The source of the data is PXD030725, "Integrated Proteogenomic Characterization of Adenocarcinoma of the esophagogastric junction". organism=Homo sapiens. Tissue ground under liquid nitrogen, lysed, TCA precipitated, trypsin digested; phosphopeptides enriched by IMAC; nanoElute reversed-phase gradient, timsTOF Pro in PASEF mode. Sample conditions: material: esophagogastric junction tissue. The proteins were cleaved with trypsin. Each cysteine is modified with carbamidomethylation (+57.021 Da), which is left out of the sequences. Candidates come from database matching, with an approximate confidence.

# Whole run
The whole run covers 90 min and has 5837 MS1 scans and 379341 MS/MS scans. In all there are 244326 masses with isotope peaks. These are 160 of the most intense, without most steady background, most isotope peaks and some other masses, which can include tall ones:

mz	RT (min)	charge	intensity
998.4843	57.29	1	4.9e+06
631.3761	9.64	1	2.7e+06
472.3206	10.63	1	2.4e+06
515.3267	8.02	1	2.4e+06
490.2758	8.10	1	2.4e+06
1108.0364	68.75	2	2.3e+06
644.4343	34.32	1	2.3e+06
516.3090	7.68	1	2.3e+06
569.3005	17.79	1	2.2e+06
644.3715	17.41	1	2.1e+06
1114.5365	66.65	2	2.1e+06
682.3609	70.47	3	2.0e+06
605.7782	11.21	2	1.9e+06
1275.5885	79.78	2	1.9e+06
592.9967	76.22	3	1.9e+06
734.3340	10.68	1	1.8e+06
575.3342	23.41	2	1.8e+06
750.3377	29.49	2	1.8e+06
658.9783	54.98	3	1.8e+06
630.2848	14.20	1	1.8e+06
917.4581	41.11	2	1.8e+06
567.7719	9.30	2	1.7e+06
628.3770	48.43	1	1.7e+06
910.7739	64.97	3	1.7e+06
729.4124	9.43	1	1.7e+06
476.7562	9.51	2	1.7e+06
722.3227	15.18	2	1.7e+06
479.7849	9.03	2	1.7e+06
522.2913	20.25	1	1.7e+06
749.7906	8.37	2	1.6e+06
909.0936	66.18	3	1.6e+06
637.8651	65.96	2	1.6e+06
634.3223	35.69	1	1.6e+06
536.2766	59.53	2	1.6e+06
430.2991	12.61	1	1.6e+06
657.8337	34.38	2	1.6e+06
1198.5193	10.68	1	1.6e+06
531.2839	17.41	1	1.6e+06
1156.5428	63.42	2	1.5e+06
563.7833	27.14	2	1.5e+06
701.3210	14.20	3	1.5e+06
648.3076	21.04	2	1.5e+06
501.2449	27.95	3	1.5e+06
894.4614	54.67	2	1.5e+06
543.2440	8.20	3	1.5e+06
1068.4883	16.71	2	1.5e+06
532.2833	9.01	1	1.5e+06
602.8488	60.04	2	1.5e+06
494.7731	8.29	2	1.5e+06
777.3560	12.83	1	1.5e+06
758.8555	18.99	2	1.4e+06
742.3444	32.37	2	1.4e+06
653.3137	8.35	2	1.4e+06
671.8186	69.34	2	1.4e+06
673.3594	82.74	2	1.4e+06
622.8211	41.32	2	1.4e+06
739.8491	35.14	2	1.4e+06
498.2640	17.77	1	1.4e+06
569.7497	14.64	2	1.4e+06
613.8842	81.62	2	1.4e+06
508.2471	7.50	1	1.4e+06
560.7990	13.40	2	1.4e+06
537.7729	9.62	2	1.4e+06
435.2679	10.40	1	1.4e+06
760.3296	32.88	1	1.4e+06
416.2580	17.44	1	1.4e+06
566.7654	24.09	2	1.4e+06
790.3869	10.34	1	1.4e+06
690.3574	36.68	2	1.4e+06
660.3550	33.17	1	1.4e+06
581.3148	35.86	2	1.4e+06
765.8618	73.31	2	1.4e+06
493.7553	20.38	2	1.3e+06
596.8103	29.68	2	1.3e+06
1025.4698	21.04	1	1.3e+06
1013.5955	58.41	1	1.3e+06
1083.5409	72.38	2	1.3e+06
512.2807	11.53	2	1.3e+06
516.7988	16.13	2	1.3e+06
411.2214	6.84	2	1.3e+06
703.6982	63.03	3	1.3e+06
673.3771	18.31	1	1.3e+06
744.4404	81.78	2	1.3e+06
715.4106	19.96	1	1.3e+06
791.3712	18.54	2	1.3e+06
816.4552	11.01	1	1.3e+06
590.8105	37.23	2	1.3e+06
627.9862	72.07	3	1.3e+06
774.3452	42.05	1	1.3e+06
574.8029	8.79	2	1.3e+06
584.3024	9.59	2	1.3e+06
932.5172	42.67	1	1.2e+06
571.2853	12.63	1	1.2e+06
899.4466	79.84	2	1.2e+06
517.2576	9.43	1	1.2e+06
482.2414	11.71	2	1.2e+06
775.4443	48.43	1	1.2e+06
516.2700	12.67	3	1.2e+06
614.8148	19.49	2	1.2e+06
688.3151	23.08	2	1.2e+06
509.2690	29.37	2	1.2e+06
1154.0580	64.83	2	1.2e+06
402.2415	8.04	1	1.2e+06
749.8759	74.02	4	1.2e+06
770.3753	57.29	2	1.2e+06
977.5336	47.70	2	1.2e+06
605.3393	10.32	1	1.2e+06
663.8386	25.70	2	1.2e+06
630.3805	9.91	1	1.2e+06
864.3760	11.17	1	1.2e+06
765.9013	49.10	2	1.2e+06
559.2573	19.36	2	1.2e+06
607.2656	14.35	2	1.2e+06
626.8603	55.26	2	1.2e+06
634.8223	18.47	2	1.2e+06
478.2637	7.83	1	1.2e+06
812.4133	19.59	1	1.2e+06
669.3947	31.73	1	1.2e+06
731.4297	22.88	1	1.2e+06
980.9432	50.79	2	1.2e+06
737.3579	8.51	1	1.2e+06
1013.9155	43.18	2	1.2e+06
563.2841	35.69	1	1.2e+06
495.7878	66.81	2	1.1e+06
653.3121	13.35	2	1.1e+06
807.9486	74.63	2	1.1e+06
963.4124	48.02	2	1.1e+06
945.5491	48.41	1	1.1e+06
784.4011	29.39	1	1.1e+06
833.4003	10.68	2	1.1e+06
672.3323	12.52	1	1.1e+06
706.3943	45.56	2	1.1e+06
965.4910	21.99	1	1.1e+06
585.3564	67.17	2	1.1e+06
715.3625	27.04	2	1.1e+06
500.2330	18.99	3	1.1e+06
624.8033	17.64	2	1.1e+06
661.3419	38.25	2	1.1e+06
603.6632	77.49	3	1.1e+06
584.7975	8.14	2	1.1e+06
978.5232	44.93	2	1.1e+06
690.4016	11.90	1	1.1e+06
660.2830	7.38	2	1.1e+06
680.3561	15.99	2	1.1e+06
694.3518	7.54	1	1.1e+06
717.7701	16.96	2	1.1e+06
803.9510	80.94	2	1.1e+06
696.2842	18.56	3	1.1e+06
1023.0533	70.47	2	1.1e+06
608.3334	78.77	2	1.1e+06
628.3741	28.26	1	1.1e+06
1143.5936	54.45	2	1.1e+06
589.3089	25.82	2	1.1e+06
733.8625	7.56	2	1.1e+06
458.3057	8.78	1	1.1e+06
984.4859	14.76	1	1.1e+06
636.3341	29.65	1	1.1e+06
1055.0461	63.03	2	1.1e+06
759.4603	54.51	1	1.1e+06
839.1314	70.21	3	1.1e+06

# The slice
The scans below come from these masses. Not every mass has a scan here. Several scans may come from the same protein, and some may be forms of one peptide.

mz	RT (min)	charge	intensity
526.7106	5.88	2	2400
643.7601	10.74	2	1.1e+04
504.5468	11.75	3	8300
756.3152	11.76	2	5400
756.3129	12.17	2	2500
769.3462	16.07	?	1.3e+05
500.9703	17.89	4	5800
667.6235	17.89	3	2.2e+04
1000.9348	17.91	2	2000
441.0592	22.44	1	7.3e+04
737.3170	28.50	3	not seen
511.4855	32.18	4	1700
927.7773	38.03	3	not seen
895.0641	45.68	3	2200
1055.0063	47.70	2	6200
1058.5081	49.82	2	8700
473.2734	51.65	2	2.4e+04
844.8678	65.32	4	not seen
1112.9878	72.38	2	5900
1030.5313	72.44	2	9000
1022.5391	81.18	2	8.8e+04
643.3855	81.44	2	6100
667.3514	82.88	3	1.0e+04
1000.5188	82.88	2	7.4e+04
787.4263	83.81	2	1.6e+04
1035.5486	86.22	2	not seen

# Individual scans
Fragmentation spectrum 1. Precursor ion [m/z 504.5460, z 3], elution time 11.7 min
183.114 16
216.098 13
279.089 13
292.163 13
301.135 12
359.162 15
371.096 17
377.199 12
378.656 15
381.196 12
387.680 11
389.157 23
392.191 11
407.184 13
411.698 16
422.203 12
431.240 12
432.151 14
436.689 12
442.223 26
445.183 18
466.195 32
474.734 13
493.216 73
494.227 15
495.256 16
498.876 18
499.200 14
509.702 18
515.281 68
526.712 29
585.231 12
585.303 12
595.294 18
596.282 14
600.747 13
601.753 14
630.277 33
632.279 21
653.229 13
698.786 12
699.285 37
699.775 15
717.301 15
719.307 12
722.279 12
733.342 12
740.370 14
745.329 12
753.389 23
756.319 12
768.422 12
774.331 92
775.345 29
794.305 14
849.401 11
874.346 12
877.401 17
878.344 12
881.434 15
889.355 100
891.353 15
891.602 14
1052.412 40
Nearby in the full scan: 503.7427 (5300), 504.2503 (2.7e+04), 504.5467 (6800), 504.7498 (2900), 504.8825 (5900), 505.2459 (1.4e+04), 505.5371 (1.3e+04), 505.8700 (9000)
Putative peptide: PQSFYDGSHSCAR
Match confidence: firm
Alternative assignments: none
Source protein: S-methyl-5'-thioadenosine phosphorylase (MTAP, Q13126)
Peak assignments:
889.355,y8
774.331,y7
493.216,y4
1052.412,y9
699.285,y12-NH3++
630.277,y5
526.712,y9++
389.157,y3-NH3
498.876,p-NH3+++
445.183,y8++
717.301,y6
359.162,y6++
756.319,y7-H2O
698.786,y12-H2O++

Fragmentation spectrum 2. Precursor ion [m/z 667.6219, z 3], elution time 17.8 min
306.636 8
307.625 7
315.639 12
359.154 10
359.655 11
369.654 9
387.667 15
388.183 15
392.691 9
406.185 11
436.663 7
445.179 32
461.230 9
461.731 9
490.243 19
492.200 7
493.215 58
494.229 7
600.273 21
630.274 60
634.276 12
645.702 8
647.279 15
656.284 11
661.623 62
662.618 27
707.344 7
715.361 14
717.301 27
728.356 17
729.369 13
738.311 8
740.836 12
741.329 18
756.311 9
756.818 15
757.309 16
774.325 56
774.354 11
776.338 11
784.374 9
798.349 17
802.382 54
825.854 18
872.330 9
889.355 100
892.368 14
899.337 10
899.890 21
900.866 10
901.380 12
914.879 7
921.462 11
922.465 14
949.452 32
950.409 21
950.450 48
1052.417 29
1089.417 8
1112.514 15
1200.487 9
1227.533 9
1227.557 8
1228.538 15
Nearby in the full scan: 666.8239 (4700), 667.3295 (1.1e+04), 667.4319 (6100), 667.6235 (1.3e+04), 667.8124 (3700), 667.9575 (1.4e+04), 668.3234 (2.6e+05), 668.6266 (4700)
Against scan 1, this peptide measures about 489.23 Da heavier. The peaks in common include that scan's y4, y5, y6, y6++, y7, y8, y8++ and y9.
Putative peptide: TTMRPQSFYDGSHSCAR
Match confidence: firm
Alternative assignments: none
Source protein: S-methyl-5'-thioadenosine phosphorylase (MTAP, Q13126)
Peak assignments:
889.355,y8
661.623,p-H2O+++
630.274,y5
493.215,y4
774.325,y7
802.382,b7
949.452,b8
445.179,y8++
1052.417,y9
717.301,y6
899.890,y15++
950.409,y16++
490.243,b4
825.854,y14-NH3++
798.349,b14++
757.309,y7-NH3
387.667,y7++
1112.514,b9
756.818,y13++ isotope
715.361,b6
315.639,y5++
634.276,b11-NH3++
921.462,a8
406.185,y3
359.154,y6++
756.311,y13++
872.330,y8-NH3
784.374,b7-H2O
392.691,b7-H2O++
1227.557,b10
306.636,y5-H2O++
436.663,y8-NH3++

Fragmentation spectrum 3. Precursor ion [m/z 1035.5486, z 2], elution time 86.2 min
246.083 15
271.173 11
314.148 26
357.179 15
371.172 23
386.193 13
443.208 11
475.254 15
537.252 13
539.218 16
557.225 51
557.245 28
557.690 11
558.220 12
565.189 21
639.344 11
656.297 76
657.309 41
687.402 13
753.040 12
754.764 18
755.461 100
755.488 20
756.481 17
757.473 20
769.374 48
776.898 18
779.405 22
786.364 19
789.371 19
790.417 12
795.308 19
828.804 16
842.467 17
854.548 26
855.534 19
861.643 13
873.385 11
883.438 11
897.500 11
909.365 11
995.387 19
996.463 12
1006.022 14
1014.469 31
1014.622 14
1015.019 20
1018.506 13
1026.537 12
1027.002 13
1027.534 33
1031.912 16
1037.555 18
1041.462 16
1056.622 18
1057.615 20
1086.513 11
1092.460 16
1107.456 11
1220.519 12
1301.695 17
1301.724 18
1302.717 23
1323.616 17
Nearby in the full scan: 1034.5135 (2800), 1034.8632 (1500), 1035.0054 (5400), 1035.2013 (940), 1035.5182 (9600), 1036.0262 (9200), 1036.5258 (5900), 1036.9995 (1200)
Putative peptide: [Delta:H(2)C(2)]-TWGADVINMTTVPEVVLAK
Match confidence: good
Alternative assignments: none
Source protein: S-methyl-5'-thioadenosine phosphorylase (MTAP, Q13126)
Peak assignments:
755.461,y7
656.297,b6
769.374,b7
1014.469,b9
557.245,b5
854.548,y8
314.148,b2
371.172,b3
1302.717,y12 isotope
1301.724,y12
1056.622,y10
539.218,b5-H2O
1026.537,p-H2O++
996.463,b9-H2O
883.438,b8

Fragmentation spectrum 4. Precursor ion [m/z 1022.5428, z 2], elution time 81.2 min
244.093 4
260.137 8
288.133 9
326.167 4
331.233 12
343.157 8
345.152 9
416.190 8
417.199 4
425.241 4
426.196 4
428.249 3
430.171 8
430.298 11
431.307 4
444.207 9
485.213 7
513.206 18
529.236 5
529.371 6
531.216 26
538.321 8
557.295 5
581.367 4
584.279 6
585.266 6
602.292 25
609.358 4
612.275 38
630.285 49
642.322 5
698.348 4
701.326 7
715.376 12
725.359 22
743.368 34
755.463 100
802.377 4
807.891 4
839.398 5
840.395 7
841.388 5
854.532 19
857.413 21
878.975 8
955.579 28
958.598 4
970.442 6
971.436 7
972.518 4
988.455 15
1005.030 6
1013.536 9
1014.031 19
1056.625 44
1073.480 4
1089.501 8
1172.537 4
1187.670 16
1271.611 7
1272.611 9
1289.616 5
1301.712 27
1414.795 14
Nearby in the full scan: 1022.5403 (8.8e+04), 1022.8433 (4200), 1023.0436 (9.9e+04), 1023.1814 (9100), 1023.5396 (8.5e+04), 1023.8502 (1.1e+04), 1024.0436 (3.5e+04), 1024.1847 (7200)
Against scan 3, the neutral mass is about 26.01 Da lighter. Recurring here: that scan's y7, y8, y10 and y12. Shifted by that mass: that scan's b2 to 288.133, b3 to 345.152, b6 to 630.285, b7 to 743.368, b8 to 857.413.
Putative peptide: TWGADVINMTTVPEVVLAK
Match confidence: firm
Alternative assignments: none
Source protein: S-methyl-5'-thioadenosine phosphorylase (MTAP, Q13126)
Peak assignments:
755.463,y7
630.285,b6
1056.625,y10
612.275,b6-H2O
743.368,b7
955.579,y9
1301.712,y12
531.216,b5
602.292,a6
725.359,b7-H2O
857.413,b8
1014.031,p-NH3++
854.532,y8
513.206,b5-H2O
1187.670,y11
988.455,b9
1414.795,y13
331.233,y3
715.376,a7
430.298,y4
345.152,b3
288.133,b2
1013.536,p-H2O++
1272.611,b12-H2O isotope
1089.501,b10
260.137,a2
416.190,b4
538.321,int. PEVVL
430.171,int. WGAD
878.975,y17++
971.436,b9-NH3
1271.611,b12-H2O
529.371,y5
970.442,b9-H2O
839.398,b8-H2O
1289.616,b12
1172.537,b11-H2O
326.167,int. VPE
609.358,int. PEVVLA
244.093,int. GAD

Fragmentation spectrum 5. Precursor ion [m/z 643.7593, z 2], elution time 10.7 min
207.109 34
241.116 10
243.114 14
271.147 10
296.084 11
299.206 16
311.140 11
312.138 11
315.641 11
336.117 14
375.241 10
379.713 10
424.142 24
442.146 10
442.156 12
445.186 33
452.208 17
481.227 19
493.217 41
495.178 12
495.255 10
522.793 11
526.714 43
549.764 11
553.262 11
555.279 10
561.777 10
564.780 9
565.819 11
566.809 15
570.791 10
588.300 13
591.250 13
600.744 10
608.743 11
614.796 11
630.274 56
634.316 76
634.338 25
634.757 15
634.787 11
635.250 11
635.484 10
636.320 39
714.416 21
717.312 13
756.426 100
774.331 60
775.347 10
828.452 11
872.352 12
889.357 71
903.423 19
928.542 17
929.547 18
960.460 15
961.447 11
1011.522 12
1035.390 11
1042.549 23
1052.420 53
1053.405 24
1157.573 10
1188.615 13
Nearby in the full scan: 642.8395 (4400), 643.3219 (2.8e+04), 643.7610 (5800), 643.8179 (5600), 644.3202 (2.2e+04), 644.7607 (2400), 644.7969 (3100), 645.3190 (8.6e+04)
Relative to scan 1, the neutral mass is about 225.11 Da lighter. Recurring here: scan 1's y4, y5, y6, y7, y8, y8++, y9 and y9++.
Putative peptide: SFYDGSHSCAR
Match confidence: firm
Alternative assignments: none
Source protein: S-methyl-5'-thioadenosine phosphorylase (MTAP, Q13126)
Peak assignments:
889.357,y8
774.331,y7
630.274,y5
1052.420,y9
526.714,y9++
493.217,y4
207.109,a2
445.186,y8++
634.757,p-H2O++
336.117,int. YDG
591.250,y10-H2O++
717.312,y6
635.250,p-NH3++
1035.390,y9-NH3
315.641,y5++

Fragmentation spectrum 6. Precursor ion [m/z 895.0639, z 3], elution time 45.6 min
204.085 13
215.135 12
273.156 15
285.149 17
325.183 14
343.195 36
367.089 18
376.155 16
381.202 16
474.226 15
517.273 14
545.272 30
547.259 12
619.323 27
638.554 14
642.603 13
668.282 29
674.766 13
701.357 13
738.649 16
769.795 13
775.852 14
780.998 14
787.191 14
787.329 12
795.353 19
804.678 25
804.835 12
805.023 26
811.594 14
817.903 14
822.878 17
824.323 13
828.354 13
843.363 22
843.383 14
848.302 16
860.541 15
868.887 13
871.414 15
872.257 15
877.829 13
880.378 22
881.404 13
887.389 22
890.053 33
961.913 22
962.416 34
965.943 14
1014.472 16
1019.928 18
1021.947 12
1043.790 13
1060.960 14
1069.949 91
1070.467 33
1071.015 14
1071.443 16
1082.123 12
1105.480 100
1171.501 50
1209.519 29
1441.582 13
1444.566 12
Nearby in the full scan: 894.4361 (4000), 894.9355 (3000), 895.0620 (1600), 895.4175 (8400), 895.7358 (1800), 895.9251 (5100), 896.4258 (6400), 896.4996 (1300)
Putative peptide: ASIAMATDYDCWKEHEEAVSVDR
Match confidence: fair
Alternative assignments: none
Source protein: S-methyl-5'-thioadenosine phosphorylase (MTAP, Q13126), if the peptide is right
Peak assignments:
1069.949,y17++
343.195,b4
962.416,y15++ isotope
545.272,b6
804.678,y20+++
880.378,y14++
961.913,y15++
517.273,a6
325.183,b4-H2O

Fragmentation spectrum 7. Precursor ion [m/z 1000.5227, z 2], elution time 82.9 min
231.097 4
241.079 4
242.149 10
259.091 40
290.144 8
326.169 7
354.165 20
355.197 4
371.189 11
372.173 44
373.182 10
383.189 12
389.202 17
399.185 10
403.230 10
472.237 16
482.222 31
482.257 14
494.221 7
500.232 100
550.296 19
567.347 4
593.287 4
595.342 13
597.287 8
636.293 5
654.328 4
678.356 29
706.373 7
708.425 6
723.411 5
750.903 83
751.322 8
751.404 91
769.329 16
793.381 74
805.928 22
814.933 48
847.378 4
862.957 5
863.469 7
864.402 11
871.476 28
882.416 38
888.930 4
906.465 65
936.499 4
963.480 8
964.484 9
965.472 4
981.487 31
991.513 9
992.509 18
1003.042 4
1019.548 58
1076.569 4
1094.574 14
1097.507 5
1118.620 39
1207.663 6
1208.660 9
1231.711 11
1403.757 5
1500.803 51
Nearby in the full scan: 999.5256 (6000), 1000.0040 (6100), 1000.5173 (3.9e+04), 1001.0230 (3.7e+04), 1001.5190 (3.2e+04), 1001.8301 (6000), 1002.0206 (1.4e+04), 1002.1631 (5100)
Putative peptide: EEIQPGDIVIIDQFIDR
Match confidence: firm
Alternative assignments: none
Source protein: S-methyl-5'-thioadenosine phosphorylase (MTAP, Q13126)
Peak assignments:
500.232,b4
751.404,y13++ isotope
750.903,y13++
793.381,y6
906.465,y7
1019.548,y8
1500.803,y13
814.933,y14++
372.173,b3
259.091,b2
1118.620,y9
882.416,b8
981.487,b9
482.222,b4-H2O
678.356,y5
871.476,y15++
805.928,y14-H2O++
354.165,b3-H2O
550.296,y4
472.237,a4
769.329,b7
1094.574,b10
482.257,int. PGDIV
595.342,int. PGDIVI
383.189,int. PGDI
371.189,int. EIQ
1231.711,y10
864.402,b8-H2O
242.149,int. IQ
403.230,y3
991.513,p-H2O++
1208.660,b11 isotope
964.484,b9-H2O isotope
963.480,b9-H2O
290.144,y2
751.322,b7-H2O
597.287,b5
1207.663,b11
862.957,y15-NH3++
636.293,b6-H2O
1403.757,y12
1076.569,b10-H2O
241.079,b2-H2O
231.097,a2

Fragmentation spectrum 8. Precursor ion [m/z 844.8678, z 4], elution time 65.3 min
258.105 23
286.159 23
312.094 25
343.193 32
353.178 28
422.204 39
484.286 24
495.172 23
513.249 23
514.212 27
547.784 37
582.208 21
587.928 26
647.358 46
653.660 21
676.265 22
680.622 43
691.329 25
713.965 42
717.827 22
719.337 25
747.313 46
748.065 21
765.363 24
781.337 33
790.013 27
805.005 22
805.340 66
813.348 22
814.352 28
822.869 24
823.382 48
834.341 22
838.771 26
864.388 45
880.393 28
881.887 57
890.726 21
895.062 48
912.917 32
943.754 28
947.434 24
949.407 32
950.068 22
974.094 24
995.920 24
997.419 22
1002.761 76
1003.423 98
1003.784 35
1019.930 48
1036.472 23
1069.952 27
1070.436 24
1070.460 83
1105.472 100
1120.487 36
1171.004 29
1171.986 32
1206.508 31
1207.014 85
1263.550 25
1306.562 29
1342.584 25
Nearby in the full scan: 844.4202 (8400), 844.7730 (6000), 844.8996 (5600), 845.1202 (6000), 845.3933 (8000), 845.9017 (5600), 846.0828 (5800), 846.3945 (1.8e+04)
Putative peptide: EAGICYASIAMATDYDCWKEHEEAVSVDR
Match confidence: good
Alternative assignments: none
Source protein: S-methyl-5'-thioadenosine phosphorylase (MTAP, Q13126)
Peak assignments:
1105.472,y18++
1207.014,y20++ isotope
1002.761,y25+++
895.062,y23+++
747.313,b7-H2O
949.407,y24+++
343.193,int. ASIA
1206.508,y20++
1306.562,y22++
1171.004,y19++
353.178,b4-H2O
880.393,y14++
814.352,y13-NH3++
1069.952,y17++
947.434,b9-H2O
822.869,y13++
258.105,b3
495.172,int. TDYD
1036.472,b10
834.341,b8-H2O
676.265,b6-H2O

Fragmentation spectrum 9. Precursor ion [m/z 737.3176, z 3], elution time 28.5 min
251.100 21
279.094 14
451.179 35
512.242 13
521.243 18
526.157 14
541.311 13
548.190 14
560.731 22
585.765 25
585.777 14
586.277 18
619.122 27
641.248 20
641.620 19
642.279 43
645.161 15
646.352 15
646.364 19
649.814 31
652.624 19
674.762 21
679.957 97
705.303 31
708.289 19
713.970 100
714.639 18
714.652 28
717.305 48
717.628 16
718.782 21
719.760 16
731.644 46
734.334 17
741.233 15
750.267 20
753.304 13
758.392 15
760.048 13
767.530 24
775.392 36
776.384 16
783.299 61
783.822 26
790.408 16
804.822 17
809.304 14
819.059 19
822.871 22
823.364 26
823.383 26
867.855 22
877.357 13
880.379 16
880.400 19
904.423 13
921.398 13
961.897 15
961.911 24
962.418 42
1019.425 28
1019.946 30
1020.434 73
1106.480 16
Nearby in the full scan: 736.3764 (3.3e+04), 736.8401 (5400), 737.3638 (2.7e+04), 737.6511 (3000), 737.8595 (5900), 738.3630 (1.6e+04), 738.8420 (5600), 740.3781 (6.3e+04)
Putative peptide: ATDYDCWKEHEEAVSVDR
Match confidence: firm
Alternative assignments: none
Source protein: S-methyl-5'-thioadenosine phosphorylase (MTAP, Q13126)
Peak assignments:
679.957,y16+++
731.644,p-NH3+++
962.418,y15++ isotope
775.392,y7
451.179,b4
649.814,y11++
1019.425,y16++
961.911,y15++
822.871,y13++
867.855,b14++
521.243,y9++
586.277,y10++ isotope
734.334,y12-NH3++
880.379,y14++
646.352,y6
809.304,b13-H2O++
585.777,y10++
548.190,b5-H2O
904.423,y8
512.242,y9-H2O++

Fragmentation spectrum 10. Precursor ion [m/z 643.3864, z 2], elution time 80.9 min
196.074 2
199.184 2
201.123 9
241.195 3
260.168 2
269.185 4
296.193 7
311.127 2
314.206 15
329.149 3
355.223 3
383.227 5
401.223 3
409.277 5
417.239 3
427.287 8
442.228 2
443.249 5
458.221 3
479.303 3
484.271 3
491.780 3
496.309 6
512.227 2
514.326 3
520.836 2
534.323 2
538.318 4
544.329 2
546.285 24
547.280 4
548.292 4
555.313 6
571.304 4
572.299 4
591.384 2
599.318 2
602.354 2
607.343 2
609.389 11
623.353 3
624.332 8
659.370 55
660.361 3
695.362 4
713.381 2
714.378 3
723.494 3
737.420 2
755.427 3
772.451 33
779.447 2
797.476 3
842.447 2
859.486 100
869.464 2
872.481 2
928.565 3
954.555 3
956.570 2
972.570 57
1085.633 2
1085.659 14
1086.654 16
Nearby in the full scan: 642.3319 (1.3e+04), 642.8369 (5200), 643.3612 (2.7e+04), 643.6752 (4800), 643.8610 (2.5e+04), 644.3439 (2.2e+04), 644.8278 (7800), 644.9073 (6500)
Putative peptide: SIILSILEQAAK
Match confidence: firm
Alternative assignments: none
Source protein: Glutathione S-transferase theta-2B (GSTT2B, P0CG30) (or a close relative)
Peak assignments:
859.486,y8
972.570,y9
659.370,y6
772.451,y7
546.285,y5
1086.654,y10 isotope
314.206,b3
1085.659,y10
609.389,b6-H2O
201.123,b2
427.287,b4
296.193,b3-H2O
496.309,b5-H2O
409.277,b4-H2O
443.249,int. SILE
954.555,y9-H2O
755.427,y7-NH3
514.326,b5
417.239,y4
842.447,y8-NH3
442.228,int. LEQA
534.323,y10-H2O++

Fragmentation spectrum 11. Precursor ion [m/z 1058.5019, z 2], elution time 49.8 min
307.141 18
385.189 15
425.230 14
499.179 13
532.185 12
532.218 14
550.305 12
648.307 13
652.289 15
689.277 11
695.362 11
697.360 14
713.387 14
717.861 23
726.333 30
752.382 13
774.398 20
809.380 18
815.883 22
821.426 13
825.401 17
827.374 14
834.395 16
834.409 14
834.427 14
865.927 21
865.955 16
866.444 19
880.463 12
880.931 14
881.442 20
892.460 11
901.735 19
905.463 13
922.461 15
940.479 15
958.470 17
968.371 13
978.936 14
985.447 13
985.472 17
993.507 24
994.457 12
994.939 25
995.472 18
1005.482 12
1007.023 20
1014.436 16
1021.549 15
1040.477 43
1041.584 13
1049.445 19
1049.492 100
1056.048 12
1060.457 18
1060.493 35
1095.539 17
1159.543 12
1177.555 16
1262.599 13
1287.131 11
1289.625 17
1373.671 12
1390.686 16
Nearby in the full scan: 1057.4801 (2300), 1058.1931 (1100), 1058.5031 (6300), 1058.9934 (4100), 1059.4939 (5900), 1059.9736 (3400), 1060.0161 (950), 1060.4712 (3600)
Putative peptide: EPEIQETLQSEHFQLCK
Match confidence: good
Alternative assignments: none
Source protein: Syntaxin-binding protein 5 (STXBP5, Q5T5C0)
Peak assignments:
1049.492,p-H2O++
726.333,b6
815.883,y13-NH3++
307.141,y2
985.472,y16-NH3++
1289.625,y10
1390.686,y11
922.461,b8-H2O
827.374,b7
880.931,y14++
985.447,b16++
695.362,y5

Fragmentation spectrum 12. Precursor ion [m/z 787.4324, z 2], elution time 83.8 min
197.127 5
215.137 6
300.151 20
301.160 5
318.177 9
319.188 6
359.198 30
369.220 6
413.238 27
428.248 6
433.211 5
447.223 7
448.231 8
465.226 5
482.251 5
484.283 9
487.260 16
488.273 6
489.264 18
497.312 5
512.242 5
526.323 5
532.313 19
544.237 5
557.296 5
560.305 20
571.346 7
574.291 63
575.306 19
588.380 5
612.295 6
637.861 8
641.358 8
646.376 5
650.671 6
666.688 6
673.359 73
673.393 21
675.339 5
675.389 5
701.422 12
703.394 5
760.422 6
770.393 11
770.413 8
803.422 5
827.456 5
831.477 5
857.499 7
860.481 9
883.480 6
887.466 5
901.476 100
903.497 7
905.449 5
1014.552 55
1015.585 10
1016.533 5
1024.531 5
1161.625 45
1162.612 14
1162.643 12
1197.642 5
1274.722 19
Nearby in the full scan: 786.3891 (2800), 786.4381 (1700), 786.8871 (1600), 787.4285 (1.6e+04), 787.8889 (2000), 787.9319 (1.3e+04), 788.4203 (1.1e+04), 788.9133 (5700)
Putative peptide: GLELFLDLVSQPSR
Match confidence: firm
Alternative assignments: none
Source protein: Glutathione S-transferase theta-2B (GSTT2B, P0CG30) (or a close relative)
Peak assignments:
901.476,y8
673.359,y6
574.291,y5
1014.552,y9
1161.625,y10
359.198,y3
413.238,b4
673.393,b6
560.305,b5
300.151,b3
1274.722,y11
532.313,a5
487.260,y4
770.413,b7-H2O
637.861,y11++
428.248,int. LVSQ
883.480,b8-H2O
1197.642,b11-H2O

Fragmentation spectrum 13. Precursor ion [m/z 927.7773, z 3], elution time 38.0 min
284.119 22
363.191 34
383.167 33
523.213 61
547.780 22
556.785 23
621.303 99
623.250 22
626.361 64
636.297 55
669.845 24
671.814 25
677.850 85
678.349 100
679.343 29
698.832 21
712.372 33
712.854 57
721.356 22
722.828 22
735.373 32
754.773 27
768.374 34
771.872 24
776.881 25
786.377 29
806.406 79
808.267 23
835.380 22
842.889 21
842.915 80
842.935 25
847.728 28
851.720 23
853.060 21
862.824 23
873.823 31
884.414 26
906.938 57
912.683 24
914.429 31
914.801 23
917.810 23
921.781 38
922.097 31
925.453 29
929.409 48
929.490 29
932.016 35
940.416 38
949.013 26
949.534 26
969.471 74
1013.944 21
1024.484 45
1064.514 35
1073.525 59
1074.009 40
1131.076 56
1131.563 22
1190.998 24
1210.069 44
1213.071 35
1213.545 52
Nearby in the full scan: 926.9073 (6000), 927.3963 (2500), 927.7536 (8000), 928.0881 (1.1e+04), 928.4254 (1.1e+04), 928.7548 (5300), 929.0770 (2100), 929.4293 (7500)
Putative peptide: RPVSVSPSSSQEISENQYAVICSEK
Match confidence: firm
Alternative assignments: none
Source protein: Syntaxin-binding protein 5 (STXBP5, Q5T5C0)
Peak assignments:
678.349,b13++ isotope
621.303,b12++
677.850,b13++
842.915,b16++
806.406,y7
969.471,y8
626.361,b6
523.213,y4
1073.525,b20++
712.854,b14-NH3++
906.938,b17++
636.297,y5
1210.069,b22++
921.781,p-H2O+++
1064.514,b20-H2O++
363.191,y3
712.372,b14-H2O++
735.373,y6
922.097,p-NH3+++
776.881,b15-H2O++
556.785,b11++
547.780,b11-H2O++
835.380,y14++
721.356,b14++

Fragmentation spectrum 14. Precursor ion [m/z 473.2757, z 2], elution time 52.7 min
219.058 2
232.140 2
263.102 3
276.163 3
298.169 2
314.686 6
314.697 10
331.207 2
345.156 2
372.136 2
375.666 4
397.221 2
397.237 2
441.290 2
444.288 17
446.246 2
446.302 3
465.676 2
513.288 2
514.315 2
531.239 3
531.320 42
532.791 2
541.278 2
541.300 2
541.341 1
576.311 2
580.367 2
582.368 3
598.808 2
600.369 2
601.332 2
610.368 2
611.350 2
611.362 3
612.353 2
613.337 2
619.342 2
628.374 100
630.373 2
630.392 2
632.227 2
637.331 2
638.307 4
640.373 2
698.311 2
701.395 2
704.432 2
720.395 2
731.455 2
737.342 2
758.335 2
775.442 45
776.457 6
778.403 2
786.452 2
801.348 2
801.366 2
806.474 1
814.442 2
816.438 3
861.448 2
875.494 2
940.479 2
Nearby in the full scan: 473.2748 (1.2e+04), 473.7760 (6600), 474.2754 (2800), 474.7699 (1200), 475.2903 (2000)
Putative peptide: none found

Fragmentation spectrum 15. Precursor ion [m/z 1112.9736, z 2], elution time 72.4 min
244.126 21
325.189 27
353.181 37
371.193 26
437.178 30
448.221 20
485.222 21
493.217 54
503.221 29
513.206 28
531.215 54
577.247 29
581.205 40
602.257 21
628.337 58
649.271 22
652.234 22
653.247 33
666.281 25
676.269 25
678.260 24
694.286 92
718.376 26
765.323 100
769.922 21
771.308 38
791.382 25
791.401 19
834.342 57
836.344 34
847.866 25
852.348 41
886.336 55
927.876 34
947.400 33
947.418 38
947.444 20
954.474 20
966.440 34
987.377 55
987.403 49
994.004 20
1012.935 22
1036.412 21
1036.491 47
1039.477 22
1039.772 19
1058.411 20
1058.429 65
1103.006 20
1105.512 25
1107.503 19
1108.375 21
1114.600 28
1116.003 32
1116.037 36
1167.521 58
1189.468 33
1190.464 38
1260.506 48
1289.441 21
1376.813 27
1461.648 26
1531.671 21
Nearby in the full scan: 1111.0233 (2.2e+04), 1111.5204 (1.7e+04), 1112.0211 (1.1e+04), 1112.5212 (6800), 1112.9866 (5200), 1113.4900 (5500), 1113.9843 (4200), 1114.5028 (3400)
Putative peptide: EAGICYASIAMATDYDCWK
Match confidence: firm
Alternative assignments: none
Source protein: S-methyl-5'-thioadenosine phosphorylase (MTAP, Q13126)
Peak assignments:
765.323,b7
694.286,b6
1058.429,y8
1167.521,b11
834.342,b8-H2O
987.377,y7
886.336,y6
493.217,y3
531.215,b5
1260.506,y10
1036.491,b10
852.348,b8
1190.464,y9 isotope
771.308,y5
947.418,b9-H2O
353.181,b4-H2O
927.876,y15++
1189.468,y9
513.206,b5-H2O
371.193,b4
847.866,y14++
676.269,b6-H2O
1012.935,y17++
1531.671,y13

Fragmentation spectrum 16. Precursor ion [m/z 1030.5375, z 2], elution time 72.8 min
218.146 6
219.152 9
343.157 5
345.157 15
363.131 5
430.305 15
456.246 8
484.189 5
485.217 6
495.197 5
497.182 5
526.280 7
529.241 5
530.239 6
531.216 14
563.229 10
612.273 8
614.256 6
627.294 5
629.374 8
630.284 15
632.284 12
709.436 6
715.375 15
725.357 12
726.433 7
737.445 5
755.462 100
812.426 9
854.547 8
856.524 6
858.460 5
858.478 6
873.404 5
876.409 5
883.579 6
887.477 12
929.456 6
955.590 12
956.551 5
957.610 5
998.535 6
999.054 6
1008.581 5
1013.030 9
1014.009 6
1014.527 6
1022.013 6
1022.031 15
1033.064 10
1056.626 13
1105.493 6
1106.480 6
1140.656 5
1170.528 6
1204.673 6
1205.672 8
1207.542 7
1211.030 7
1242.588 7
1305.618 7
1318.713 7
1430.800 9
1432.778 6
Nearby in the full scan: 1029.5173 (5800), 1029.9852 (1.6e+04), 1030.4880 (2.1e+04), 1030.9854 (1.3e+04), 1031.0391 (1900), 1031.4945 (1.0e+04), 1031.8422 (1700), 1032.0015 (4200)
Against scan 4, the neutral mass is about 15.99 Da heavier. The peaks in common include that scan's b3, b5, b6, y4, y7, y8, y9 and y10. Moved by the same mass: scan 4's b10 to 1105.493, b12 to 1305.618, y13 to 1430.800.
Putative peptide: TWGADVINM[Oxidation]TTVPEVVLAK
Match confidence: firm
Alternative assignments: none
Source protein: S-methyl-5'-thioadenosine phosphorylase (MTAP, Q13126)
Peak assignments:
755.462,y7
630.284,b6
1022.031,p-NH3++
430.305,y4
345.157,b3
531.216,b5
1056.626,y10
725.357,b7-H2O
955.590,y9
1430.800,y13
612.273,b6-H2O
854.547,y8
1305.618,b12
218.146,y2
998.535,p-CH4SO++
1105.493,b10
737.445,y7-H2O
858.460,y16++
363.131,int. NM[Oxidation]T

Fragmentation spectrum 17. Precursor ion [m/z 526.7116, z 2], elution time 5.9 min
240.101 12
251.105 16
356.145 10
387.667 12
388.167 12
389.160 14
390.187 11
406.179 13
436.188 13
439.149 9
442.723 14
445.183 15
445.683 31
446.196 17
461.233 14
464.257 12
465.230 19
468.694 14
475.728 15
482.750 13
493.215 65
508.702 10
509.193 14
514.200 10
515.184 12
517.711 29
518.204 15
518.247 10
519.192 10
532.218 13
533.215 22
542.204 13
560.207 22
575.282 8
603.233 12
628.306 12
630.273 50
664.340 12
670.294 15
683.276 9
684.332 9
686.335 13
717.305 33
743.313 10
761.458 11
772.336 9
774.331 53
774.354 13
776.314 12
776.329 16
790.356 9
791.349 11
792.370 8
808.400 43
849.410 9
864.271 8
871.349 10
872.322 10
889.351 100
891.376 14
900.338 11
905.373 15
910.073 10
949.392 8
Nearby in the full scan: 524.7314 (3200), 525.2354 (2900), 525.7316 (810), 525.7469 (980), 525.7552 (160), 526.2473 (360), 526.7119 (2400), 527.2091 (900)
Compared with scan 5, this peptide measures about 234.10 Da lighter. Shared peaks include that scan's y4, y5, y6, y7, y8 and y8++.
Putative peptide: YDGSHSCAR
Match confidence: firm
Alternative assignments: none
Source protein: S-methyl-5'-thioadenosine phosphorylase (MTAP, Q13126)
Peak assignments:
889.351,y8
493.215,y4
774.331,y7
630.273,y5
717.305,y6
517.711,p-H2O++
560.207,b5
445.183,y8++
389.160,y3-NH3
387.667,y7++
872.322,y8-NH3
871.349,y8-H2O

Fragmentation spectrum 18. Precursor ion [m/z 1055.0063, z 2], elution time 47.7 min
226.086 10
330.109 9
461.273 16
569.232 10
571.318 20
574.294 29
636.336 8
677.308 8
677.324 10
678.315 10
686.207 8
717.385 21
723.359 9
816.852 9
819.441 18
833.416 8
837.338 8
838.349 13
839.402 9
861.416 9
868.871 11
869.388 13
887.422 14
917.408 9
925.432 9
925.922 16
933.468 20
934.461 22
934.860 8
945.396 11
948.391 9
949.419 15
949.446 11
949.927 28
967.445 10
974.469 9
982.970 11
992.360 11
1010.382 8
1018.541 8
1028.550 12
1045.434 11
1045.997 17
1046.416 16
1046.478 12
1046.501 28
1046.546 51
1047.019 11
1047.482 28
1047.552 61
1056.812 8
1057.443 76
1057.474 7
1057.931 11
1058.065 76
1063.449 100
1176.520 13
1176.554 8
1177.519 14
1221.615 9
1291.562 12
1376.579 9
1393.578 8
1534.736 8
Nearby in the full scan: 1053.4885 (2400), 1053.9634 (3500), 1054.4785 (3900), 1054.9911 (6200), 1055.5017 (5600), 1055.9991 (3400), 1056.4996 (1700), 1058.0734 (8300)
Putative peptide: FLLSQQTDLPECEQSSAR
Match confidence: good
Alternative assignments: none
Source protein: Ribosome quality control complex subunit TCF25 (TCF25, Q9BQ70)
Peak assignments:
1063.449,y9
1047.552,b9 isotope
1046.546,b9
1046.501,p-H2O++ isotope
717.385,b6
571.318,b5-H2O
933.468,b8
1045.997,p-H2O++
1046.416,y9-NH3
461.273,b4
1177.519,y10 isotope
1176.520,y10
1028.550,b9-H2O
1291.562,y11
1046.478,p-NH3++
1045.434,y9-H2O
677.324,y6
948.391,y8-H2O
837.338,y7

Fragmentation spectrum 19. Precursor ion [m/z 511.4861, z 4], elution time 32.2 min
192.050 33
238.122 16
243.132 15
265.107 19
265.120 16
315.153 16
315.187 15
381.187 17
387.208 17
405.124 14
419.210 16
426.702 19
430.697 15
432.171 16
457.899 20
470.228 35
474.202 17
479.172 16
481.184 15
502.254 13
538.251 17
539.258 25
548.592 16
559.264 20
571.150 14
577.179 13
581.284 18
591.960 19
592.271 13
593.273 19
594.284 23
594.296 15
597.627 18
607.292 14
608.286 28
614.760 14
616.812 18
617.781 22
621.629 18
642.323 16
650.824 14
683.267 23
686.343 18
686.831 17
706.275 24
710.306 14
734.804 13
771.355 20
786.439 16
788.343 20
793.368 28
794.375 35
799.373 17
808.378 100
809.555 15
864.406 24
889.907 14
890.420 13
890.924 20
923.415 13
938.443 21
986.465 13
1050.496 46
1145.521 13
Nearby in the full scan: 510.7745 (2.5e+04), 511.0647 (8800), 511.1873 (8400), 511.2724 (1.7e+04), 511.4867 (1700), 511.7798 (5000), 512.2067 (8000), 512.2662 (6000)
Putative peptide: YTYDEAIHSVAWHHEGK
Match confidence: firm
Alternative assignments: none
Source protein: Syntaxin-binding protein 5 (STXBP5, Q5T5C0)
Peak assignments:
808.378,y14++
1050.496,y9
470.228,y4
793.368,y6
539.258,y14+++
864.406,y7
594.284,y10++
457.899,y12+++
686.343,y12++
799.373,y14-H2O++
642.323,y11-NH3++
479.172,int. YDEA
265.120,b2
607.292,y5
650.824,y11++
889.907,y15++

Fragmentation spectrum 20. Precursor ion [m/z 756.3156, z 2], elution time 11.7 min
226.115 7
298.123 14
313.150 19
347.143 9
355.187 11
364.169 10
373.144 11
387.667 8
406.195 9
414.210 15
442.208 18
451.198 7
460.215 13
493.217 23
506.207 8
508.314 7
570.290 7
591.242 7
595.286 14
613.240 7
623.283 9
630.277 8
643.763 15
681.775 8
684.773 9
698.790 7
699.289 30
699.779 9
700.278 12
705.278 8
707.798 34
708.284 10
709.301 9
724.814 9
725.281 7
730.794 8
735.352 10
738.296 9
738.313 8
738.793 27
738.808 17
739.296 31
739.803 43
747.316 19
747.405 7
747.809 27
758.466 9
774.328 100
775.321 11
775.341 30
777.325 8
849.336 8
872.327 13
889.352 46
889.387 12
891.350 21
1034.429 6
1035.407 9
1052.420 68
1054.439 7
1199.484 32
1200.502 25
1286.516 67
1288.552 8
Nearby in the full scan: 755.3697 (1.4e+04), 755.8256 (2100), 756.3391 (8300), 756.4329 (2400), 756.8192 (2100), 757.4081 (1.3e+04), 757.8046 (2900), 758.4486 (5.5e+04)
Same neutral mass as scan 1, in a different charge state and at about the same time. The peaks in common include scan 1's y4, y5, y7, y8 and y9.
Putative peptide: PQSFYDGSHSCAR
Match confidence: firm
Alternative assignments: none
Source protein: S-methyl-5'-thioadenosine phosphorylase (MTAP, Q13126)
Peak assignments:
774.328,y7
1052.420,y9
1286.516,y11
889.352,y8
707.798,y12++
1199.484,y10
699.289,y6-H2O
747.809,p-NH3++
493.217,y4
747.316,p-H2O++
313.150,b3
442.208,b4-H2O
643.763,y11++
595.286,a5
460.215,b4
872.327,y8-NH3
700.278,y6-NH3
623.283,b5
738.313,b6
630.277,y5
777.325,b7-H2O
387.667,y7++
226.115,b2
698.790,y12-H2O++
591.242,y10-H2O++

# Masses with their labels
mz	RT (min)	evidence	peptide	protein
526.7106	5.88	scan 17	YDGSHSCAR	MTAP
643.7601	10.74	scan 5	SFYDGSHSCAR	MTAP
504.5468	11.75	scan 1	PQSFYDGSHSCAR	MTAP
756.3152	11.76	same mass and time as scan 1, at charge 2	PQSFYDGSHSCAR	MTAP
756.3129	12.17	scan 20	PQSFYDGSHSCAR	MTAP
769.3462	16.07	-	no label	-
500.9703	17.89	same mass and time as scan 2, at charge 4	TTMRPQSFYDGSHSCAR	MTAP
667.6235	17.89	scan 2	TTMRPQSFYDGSHSCAR	MTAP
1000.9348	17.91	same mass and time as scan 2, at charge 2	TTMRPQSFYDGSHSCAR	MTAP
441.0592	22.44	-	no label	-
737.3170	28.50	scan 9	ATDYDCWKEHEEAVSVDR	MTAP
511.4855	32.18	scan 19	YTYDEAIHSVAWHHEGK	STXBP5
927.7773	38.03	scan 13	RPVSVSPSSSQEISENQYAVICSEK	STXBP5
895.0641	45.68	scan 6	ASIAMATDYDCWKEHEEAVSVDR (uncertain)	MTAP, if the peptide is right
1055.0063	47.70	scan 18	FLLSQQTDLPECEQSSAR	TCF25
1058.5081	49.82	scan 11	EPEIQETLQSEHFQLCK	STXBP5
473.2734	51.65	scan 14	no label	-
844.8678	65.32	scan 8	EAGICYASIAMATDYDCWKEHEEAVSVDR	MTAP
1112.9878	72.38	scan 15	EAGICYASIAMATDYDCWK	MTAP
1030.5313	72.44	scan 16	TWGADVINM[Oxidation]TTVPEVVLAK	MTAP
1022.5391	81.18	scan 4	TWGADVINMTTVPEVVLAK	MTAP
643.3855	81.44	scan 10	SIILSILEQAAK	GSTT2B (or a close relative)
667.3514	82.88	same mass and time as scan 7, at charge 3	EEIQPGDIVIIDQFIDR	MTAP
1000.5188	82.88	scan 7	EEIQPGDIVIIDQFIDR	MTAP
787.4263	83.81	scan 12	GLELFLDLVSQPSR	GSTT2B (or a close relative)
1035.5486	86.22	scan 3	[Delta:H(2)C(2)]-TWGADVINMTTVPEVVLAK	MTAP

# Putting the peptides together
- Scans 1, 2, 3, 4, 5, 7, 8, 9, 15, 16, 17 and 20: 9 peptides of S-methyl-5'-thioadenosine phosphorylase (MTAP, Q13126). These scans cover residues 100-133 and 188-235 of its 283 residues. Scan 6 may belong here too.
- Scans 10 and 12: 2 peptides of Glutathione S-transferase theta-2B (GSTT2B, P0CG30). These scans cover residues 2-15 and 211-222 of its 244 residues. Each could also come from a close relative.
- Scans 11, 13 and 19: 3 peptides of Syntaxin-binding protein 5 (STXBP5, Q5T5C0). These scans cover residues 34-50, 234-250 and 897-921 of its 1151 residues.